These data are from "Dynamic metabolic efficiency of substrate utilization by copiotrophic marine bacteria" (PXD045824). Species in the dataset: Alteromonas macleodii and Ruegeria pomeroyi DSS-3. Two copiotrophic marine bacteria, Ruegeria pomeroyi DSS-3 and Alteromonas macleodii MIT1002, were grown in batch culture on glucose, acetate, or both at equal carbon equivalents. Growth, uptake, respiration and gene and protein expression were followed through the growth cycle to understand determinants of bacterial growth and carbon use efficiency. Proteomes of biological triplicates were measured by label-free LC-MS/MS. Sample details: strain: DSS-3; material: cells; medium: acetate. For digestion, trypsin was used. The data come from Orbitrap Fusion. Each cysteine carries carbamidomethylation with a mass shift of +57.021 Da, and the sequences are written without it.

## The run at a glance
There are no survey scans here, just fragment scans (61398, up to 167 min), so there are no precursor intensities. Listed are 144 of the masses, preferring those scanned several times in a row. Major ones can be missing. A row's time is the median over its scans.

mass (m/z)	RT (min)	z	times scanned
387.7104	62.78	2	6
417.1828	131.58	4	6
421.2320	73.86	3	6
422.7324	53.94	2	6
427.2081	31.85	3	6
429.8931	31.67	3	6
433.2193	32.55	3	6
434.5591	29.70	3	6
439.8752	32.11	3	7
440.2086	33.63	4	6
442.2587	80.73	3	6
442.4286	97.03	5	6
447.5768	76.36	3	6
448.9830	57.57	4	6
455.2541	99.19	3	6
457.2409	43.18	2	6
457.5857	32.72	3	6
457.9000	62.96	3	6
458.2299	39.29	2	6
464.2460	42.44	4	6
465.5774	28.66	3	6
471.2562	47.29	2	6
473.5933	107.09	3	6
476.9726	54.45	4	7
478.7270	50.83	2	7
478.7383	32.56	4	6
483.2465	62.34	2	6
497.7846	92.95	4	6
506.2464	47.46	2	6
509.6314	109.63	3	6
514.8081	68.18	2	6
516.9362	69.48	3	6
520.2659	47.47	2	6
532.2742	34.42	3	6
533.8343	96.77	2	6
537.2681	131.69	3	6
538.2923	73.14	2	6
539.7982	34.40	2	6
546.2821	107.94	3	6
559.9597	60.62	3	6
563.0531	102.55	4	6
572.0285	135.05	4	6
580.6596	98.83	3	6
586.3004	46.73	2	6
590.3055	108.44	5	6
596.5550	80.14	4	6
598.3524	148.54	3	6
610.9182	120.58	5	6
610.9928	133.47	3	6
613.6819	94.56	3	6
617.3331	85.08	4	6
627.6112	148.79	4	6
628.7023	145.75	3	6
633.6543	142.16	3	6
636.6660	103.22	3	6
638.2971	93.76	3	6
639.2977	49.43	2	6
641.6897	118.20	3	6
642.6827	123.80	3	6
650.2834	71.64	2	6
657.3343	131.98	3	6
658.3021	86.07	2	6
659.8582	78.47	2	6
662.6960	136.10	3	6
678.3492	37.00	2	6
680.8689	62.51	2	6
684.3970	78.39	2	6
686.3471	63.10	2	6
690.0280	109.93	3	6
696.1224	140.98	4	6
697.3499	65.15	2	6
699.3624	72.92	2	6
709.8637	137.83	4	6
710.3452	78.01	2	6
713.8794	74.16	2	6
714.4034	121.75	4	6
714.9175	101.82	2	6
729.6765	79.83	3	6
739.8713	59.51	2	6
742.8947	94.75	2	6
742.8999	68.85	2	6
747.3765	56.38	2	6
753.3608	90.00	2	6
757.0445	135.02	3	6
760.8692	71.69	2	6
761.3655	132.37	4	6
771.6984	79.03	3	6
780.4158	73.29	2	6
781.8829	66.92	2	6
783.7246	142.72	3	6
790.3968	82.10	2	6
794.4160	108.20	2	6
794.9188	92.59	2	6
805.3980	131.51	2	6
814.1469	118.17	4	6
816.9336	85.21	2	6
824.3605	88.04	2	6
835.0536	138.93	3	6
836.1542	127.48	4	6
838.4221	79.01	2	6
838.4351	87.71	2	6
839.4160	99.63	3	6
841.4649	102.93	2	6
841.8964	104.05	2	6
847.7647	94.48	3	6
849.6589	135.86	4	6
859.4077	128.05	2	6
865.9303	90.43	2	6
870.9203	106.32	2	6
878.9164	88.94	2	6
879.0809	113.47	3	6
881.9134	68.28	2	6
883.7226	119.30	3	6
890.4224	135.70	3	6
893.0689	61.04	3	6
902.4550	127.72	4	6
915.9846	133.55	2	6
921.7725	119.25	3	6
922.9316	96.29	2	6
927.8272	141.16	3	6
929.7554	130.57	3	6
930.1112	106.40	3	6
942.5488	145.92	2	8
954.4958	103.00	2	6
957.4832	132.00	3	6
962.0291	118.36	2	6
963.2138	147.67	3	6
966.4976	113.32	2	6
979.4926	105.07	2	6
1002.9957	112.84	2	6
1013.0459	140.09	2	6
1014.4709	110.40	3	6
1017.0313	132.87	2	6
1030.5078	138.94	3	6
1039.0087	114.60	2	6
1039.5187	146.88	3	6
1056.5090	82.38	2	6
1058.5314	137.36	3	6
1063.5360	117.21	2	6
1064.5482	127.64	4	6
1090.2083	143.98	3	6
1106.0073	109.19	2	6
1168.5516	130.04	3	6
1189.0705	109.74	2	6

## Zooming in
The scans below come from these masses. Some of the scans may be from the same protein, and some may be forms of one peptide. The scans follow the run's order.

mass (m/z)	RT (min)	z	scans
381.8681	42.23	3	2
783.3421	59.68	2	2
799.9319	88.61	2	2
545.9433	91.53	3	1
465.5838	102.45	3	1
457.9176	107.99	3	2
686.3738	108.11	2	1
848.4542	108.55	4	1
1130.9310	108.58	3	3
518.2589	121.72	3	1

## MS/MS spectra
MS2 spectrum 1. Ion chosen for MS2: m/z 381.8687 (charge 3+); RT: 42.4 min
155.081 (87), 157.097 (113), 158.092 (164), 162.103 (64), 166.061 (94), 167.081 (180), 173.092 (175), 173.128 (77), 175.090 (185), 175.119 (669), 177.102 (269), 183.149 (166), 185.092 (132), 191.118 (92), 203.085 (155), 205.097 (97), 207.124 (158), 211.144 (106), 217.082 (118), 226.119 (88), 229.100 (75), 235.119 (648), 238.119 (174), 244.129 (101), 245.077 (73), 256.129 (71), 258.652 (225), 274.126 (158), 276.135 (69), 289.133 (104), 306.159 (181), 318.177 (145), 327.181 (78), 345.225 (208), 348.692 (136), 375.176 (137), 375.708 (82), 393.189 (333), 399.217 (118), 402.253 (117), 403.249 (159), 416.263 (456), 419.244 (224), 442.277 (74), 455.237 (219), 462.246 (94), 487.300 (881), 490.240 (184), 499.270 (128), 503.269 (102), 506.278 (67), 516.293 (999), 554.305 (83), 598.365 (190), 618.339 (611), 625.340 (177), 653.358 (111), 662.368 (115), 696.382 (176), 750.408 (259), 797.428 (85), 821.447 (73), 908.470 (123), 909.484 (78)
Fragment ions: y3 = 318.177; y4 = 455.237; y5 = 554.305; y6 = 625.340; y7 = 696.382; y7^2+ = 348.692; y8 = 797.428; y8^2+ = 399.217; b3 = 276.135; y2-NH3 = 244.129; y10-H2O^2+ = 499.270; b11-H2O^2+ = 490.240
Likeliest peptide: AGFATAAVHGNK
Match probability: 90%
Runners-up: none close
Probable second peptide in the scan: HPSAPHPLMR, charge 3, m/z 381.53; its peaks: y1 = 175.119; b2 = 235.119; y2 = 306.159; b4 = 393.189; y3 = 419.244; y5 = 653.358; y6 = 750.408; y7 = 821.447

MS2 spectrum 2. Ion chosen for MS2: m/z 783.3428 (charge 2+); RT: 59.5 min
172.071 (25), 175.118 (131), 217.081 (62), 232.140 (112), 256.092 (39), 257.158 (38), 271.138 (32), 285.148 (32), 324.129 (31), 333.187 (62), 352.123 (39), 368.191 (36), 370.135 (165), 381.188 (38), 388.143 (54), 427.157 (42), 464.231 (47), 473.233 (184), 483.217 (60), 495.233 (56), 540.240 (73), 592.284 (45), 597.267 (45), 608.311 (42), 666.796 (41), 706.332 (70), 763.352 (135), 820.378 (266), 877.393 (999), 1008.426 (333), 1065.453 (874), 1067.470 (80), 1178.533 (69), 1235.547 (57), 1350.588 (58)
Fragment ions: y1 = 175.118; y2 = 232.140; y3 = 333.187; y4 = 464.231; y6 = 592.284; y8 = 706.332; y9 = 763.352; y10 = 820.378; y11 = 877.393; y12 = 1008.426; y13 = 1065.453; y14 = 1178.533; y15 = 1235.547; b2 = 217.081; b5 = 388.143; y17-NH3^2+ = 666.796; b3-H2O = 256.092; b5-H2O = 370.135; b6-H2O = 483.217; b7-H2O = 540.240; int. GGG = 172.071
Likeliest peptide: SEGGGLGMGGGGGGAMTGR
Match probability: 99%
Runners-up: none close

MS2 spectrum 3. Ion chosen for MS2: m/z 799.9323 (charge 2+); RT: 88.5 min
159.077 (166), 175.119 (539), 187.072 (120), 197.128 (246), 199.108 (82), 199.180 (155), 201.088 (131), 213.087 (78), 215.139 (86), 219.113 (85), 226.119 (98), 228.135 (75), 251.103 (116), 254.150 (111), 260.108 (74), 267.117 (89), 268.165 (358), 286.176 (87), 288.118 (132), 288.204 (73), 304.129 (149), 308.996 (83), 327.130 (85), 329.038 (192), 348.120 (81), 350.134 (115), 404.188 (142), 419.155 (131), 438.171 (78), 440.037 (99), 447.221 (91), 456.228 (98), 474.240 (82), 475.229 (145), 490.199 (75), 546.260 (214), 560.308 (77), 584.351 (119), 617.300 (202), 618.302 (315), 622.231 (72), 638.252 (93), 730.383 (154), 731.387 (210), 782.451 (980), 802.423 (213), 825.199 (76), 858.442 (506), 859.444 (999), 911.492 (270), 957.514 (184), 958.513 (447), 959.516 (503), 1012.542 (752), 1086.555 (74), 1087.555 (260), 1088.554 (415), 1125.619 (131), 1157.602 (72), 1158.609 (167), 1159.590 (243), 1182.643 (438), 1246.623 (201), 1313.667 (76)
Fragment ions: y1 = 175.119; y5 = 584.351; y7 = 782.451; y8 = 911.492; y9 = 1012.542; y10 = 1125.619; y11 = 1182.643; b2 = 215.139; b3 = 286.176; b5 = 474.240; b2-H2O = 197.128; b3-H2O = 268.165; b5-H2O = 456.228; int. AMG = 260.108
Likeliest peptide: LTAMGITEPTPIQAR
Match probability: 99%
Runners-up: none close

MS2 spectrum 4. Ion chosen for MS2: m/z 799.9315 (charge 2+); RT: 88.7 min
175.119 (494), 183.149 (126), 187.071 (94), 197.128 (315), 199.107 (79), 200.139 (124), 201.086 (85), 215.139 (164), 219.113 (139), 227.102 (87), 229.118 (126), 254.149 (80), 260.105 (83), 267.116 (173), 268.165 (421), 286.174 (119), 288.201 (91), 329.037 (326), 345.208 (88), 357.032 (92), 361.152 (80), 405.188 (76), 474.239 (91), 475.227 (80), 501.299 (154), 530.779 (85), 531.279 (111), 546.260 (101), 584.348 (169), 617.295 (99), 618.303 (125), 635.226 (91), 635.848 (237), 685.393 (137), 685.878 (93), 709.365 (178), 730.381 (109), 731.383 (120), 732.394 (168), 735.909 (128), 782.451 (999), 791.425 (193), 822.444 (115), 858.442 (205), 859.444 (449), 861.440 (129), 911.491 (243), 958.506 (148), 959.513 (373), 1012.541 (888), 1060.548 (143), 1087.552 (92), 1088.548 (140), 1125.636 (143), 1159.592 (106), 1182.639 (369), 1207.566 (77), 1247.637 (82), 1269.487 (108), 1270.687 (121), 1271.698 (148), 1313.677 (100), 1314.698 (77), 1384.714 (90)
The same precursor as scan 3 and at about the same time. Recurring here: that scan's b5, y1, y5, y7, y8, y9, y10 and y11.
Fragment ions: y1 = 175.119; y5 = 584.348; y6 = 685.393; y7 = 782.451; y8 = 911.491; y9 = 1012.541; y10 = 1125.636; y11 = 1182.639; y12 = 1313.677; y13 = 1384.714; b2 = 215.139; b3 = 286.174; b5 = 474.239; b2-H2O = 197.128; b3-H2O = 268.165; precursor-NH3^2+ = 791.425; int. PT = 199.107; int. EP = 227.102; int. AMG = 260.105; int. TAMG = 361.152
Likeliest peptide: LTAMGITEPTPIQAR
Match probability: 99%
Runners-up: none close

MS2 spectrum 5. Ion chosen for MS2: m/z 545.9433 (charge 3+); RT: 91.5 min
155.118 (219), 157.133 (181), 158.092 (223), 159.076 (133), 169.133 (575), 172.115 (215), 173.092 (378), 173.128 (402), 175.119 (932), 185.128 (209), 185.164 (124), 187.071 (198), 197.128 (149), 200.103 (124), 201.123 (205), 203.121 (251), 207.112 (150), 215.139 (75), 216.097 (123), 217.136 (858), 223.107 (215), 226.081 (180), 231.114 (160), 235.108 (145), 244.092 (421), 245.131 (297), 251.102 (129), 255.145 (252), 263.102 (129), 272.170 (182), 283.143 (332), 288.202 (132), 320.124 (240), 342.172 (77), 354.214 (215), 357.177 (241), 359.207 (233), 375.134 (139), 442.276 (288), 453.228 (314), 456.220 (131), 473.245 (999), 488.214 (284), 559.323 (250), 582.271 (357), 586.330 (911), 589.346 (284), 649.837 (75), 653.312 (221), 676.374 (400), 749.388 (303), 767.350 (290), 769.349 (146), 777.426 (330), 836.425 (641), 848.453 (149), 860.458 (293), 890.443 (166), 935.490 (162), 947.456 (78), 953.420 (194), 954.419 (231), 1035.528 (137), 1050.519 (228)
Fragment ions: y1 = 175.119; y2 = 272.170; y3 = 359.207; y4 = 473.245; y5 = 586.330; y6 = 749.388; y7 = 836.425; y9 = 1035.528; b2 = 245.131; b4 = 488.214; y1-NH3 = 158.092; y2-NH3 = 255.145; y3-NH3 = 342.172; y4-NH3 = 456.220; y8-NH3 = 947.456; a2 = 217.136; int. NEI = 357.177; int. MNE = 375.134
Likeliest peptide: LMNEIAQSYLNSPR
Match probability: 99%
Runners-up: none close

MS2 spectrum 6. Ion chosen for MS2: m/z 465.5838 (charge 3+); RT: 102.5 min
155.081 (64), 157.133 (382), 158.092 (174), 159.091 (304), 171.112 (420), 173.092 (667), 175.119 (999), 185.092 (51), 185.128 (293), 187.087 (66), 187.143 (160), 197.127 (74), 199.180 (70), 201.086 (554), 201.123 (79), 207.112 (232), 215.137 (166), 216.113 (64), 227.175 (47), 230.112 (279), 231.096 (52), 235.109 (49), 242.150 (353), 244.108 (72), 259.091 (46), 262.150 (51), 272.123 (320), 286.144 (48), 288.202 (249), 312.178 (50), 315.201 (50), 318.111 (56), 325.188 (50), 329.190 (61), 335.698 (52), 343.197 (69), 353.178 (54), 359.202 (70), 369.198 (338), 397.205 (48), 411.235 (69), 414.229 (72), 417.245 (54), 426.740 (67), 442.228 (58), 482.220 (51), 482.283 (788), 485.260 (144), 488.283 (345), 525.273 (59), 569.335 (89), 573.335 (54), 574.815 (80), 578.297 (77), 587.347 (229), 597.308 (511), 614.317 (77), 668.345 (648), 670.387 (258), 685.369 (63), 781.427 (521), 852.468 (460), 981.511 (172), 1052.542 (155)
Fragment ions: y1 = 175.119; y2 = 312.178; y3 = 369.198; y4 = 482.283; y5 = 597.308; y6 = 668.345; y7 = 781.427; y8 = 852.468; y8^2+ = 426.740; y9 = 981.511; y10 = 1052.542; b2 = 173.092; b3 = 230.112; b4 = 343.197; b5 = 414.229; b7 = 614.317; y1-NH3 = 158.092; y11-NH3^2+ = 574.815; b2-H2O = 155.081; b4-H2O = 325.188; b6-H2O = 525.273; a4 = 315.201; int. LA-CO = 157.133; int. GL = 171.112; int. LA = 185.128; int. AE = 201.086; int. AGL = 242.150; int. AEA = 272.123
Likeliest peptide: TAGLAEALADLGHR
Match probability: 99%
Runners-up: none close

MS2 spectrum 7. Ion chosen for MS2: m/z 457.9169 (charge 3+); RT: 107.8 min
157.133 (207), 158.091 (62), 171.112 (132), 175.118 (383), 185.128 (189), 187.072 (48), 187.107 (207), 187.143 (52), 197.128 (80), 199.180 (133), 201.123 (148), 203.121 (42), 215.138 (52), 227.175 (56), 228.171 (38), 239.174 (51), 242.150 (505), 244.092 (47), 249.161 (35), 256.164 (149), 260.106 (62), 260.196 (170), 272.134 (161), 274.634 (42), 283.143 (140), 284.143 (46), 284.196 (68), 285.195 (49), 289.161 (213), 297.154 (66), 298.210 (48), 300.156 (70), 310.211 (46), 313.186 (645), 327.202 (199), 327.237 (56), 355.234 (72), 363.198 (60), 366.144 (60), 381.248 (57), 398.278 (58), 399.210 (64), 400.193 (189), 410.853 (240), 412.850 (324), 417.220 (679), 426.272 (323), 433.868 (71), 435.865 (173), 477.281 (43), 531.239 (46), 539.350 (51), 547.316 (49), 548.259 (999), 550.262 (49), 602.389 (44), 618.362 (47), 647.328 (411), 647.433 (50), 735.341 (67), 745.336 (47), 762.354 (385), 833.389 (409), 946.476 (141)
Fragment ions: y1 = 175.118; y2 = 289.161; y3 = 417.220; y4 = 548.259; y4^2+ = 274.634; y5 = 647.328; y6 = 762.354; y7 = 833.389; y8 = 946.476; b3 = 242.150; b4 = 313.186; b5 = 426.272; b6 = 539.350; y1-NH3 = 158.091; y2-NH3 = 272.134; y3-H2O = 399.210; y3-NH3 = 400.193; a5 = 398.278; int. AI-CO = 157.133; int. AV = 171.112; int. AI = 185.128; int. AD = 187.072; int. II-CO = 199.180; int. II = 227.175; int. MQ = 260.106; int. VAI = 284.196; int. AII = 298.210; int. IAD = 300.156; int. AVAI = 355.234
Likeliest peptide: AAVAIIADVMQNR
Match probability: 99%
Runners-up: none close

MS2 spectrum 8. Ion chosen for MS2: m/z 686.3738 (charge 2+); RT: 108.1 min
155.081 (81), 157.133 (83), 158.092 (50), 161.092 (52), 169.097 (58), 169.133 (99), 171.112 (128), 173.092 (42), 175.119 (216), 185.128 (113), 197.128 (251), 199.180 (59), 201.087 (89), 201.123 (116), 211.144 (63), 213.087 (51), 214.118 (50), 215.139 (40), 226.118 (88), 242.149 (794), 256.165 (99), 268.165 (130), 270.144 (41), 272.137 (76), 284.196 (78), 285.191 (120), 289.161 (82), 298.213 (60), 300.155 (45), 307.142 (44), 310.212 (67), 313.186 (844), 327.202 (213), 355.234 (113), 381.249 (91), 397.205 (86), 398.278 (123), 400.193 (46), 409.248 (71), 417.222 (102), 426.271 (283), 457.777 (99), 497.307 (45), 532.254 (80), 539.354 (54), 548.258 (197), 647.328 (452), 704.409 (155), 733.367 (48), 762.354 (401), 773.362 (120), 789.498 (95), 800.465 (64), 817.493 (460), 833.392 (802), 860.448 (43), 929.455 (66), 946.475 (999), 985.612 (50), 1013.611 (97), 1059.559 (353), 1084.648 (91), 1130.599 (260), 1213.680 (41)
Same neutral mass as scan 7, at another charge and at about the same time. Shared peaks include that scan's y1, y2, y3, y4, y5, y6, y7 and y8.
Fragment ions: y1 = 175.119; y2 = 289.161; y3 = 417.222; y4 = 548.258; y5 = 647.328; y6 = 762.354; y7 = 833.392; y8 = 946.475; y9 = 1059.559; y10 = 1130.599; b3 = 242.149; b4 = 313.186; b5 = 426.271; b6 = 539.354; y1-NH3 = 158.092; y2-NH3 = 272.137; y3-NH3 = 400.193; y8-NH3 = 929.455; a4 = 285.191; a5 = 398.278; int. AI-CO = 157.133; int. AV = 171.112; int. AI = 185.128; int. VAI = 284.196; int. AII = 298.213; int. IAD = 300.155; int. AVAI = 355.234
Likeliest peptide: AAVAIIADVMQNR
Match probability: 99%
Runners-up: none close

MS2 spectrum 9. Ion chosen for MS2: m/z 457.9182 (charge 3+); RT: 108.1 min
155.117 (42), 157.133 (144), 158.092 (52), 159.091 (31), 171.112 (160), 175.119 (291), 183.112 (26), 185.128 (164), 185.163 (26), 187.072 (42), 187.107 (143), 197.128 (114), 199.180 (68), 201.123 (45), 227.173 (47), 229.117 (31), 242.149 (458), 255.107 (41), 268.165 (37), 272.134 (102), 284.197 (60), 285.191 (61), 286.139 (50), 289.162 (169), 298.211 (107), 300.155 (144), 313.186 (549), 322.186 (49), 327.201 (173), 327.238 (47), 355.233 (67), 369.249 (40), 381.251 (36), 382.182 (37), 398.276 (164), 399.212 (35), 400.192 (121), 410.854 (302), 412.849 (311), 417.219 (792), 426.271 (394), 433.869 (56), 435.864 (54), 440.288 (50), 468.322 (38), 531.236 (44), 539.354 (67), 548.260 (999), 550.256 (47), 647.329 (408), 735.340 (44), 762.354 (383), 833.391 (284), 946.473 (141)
The same neutral mass as scan 8, at another charge and at about the same time. The peaks in common include that scan's y1, y2, y3, y4, y5, y6, y7 and y8.
Fragment ions: y1 = 175.119; y2 = 289.162; y3 = 417.219; y4 = 548.260; y5 = 647.329; y6 = 762.354; y7 = 833.391; y8 = 946.473; b3 = 242.149; b4 = 313.186; b5 = 426.271; b6 = 539.354; y1-NH3 = 158.092; y2-NH3 = 272.134; y3-H2O = 399.212; y3-NH3 = 400.192; y4-NH3 = 531.236; a4 = 285.191; a5 = 398.276; int. AI-CO = 157.133; int. AV = 171.112; int. AI = 185.128; int. AD = 187.072; int. II-CO = 199.180; int. II = 227.173; int. VAI = 284.197; int. ADV = 286.139; int. AII = 298.211; int. IAD = 300.155; int. AVAI = 355.233; int. AIIA = 369.249
Likeliest peptide: AAVAIIADVMQNR
Match probability: 99%
Runners-up: none close

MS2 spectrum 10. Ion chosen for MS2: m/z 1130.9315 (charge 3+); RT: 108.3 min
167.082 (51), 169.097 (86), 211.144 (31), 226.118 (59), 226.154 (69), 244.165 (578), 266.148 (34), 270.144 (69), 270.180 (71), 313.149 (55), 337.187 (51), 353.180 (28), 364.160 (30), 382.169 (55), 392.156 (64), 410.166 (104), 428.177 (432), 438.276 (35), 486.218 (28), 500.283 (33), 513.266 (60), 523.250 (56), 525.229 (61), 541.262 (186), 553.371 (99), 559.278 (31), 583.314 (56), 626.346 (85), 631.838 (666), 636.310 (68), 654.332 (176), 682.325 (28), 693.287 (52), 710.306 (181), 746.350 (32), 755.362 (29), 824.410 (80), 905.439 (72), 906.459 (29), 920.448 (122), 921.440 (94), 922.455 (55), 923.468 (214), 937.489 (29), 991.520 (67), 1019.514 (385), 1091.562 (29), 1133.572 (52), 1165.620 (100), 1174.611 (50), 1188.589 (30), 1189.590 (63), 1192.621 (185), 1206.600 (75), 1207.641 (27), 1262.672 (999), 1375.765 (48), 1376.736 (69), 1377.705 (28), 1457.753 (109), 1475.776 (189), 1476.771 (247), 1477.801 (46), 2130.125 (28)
Fragment ions: y2 = 244.165; y5 = 553.371; y12 = 1165.620; y12^2+ = 583.314; y13 = 1262.672; y13^2+ = 631.838; y14 = 1375.765; b3 = 270.180; b5 = 438.276; b12 = 1091.562; b13 = 1192.621; b16 = 1475.776; y2-H2O = 226.154; b13-H2O = 1174.611; b16-H2O = 1457.753; int. PA = 169.097; int. LP = 211.144; int. PAG = 226.118; int. PAP = 266.148; int. PAT = 270.144; int. PAGS = 313.149; int. PAPA = 337.187; int. PPSA = 353.180; int. PAGSD = 428.177; int. PATSE = 486.218; int. PPSAGD = 525.229; int. PAGSDL = 541.262; b16 M+1 = 1476.771
Likeliest peptide: LGVPAPATSEPATPSVPAGSDLLPPSAGDNAPLVPK
Match probability: 90%
Runners-up: none close

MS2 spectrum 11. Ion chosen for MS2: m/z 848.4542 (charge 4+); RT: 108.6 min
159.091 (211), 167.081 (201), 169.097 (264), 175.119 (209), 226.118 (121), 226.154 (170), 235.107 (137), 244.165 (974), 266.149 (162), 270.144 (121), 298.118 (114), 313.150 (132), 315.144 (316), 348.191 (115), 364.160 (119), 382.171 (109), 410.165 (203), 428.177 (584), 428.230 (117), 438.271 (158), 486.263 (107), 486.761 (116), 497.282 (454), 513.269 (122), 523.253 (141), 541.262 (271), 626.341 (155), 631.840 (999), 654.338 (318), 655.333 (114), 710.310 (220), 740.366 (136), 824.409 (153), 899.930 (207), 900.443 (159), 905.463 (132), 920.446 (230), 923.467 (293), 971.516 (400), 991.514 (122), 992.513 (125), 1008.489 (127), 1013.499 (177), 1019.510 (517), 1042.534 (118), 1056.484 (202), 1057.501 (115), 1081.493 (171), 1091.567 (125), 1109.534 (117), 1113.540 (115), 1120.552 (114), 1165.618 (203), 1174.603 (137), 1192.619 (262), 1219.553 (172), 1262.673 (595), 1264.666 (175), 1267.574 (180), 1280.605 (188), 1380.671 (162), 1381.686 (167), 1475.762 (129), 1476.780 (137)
The same neutral mass as scan 10, at another charge and at about the same time. Recurring here: scan 10's b5, b12, b13, b16, y2, y12, y13 and y13^2+.
Fragment ions: y2 = 244.165; y12 = 1165.618; y13 = 1262.673; y13^2+ = 631.840; b5 = 438.271; b12 = 1091.567; b13 = 1192.619; b16 = 1475.762; y2-H2O = 226.154; b10-H2O = 905.463; b13-H2O = 1174.603; int. PAG = 226.118; int. PAP = 266.149; int. PAT = 270.144; int. PAGS = 313.150; int. PAGSD = 428.177; int. PAGSDL = 541.262
Likeliest peptide: LGVPAPATSEPATPSVPAGSDLLPPSAGDNAPLVPK
Match probability: 60%
Runners-up: none close

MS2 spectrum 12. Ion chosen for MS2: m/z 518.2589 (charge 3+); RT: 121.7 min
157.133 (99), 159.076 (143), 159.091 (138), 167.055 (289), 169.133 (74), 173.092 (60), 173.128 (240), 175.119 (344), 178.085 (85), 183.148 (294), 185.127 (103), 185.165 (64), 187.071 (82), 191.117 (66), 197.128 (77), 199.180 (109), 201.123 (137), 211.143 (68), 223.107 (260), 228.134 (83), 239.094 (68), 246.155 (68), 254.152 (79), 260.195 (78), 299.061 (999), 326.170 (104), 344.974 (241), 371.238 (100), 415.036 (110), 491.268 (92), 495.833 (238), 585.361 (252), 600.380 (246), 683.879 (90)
Fragment ions: nothing assigned
Likeliest peptide: no peptide assigned

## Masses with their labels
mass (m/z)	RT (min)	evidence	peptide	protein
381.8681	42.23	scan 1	AGFATAAVHGNK	RNA helicase (V5UYF4)
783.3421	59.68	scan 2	SEGGGLGMGGGGGGAMTGR	secG
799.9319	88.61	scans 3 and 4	LTAMGITEPTPIQAR	RNA helicase (V5UYF4)
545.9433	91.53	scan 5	LMNEIAQSYLNSPR	RNA helicase (V5UYF4)
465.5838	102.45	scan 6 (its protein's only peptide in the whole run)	TAGLAEALADLGHR	rocF (rests on one peptide)
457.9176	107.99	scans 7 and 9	AAVAIIADVMQNR	kynU
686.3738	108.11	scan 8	AAVAIIADVMQNR	kynU
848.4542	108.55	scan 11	LGVPAPATSEPATPSVPAGSDLLPPSAGDNAPLVPK (uncertain)	secG, if the peptide is right
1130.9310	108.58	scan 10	LGVPAPATSEPATPSVPAGSDLLPPSAGDNAPLVPK	secG
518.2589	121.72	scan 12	not assigned	-

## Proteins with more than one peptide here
- Scans 1, 3, 4 and 5: 3 peptides of RNA helicase (SPO2478, V5UYF4). These scans cover residues 17-31, 193-206 and 268-279 of its 420 residues.
- Scans 2 and 10: 2 peptides of Protein-export membrane protein SecG (secG, Q5LTU9). These scans cover residues 25-43 and 84-119 of its 121 residues. Scan 11 may belong here too.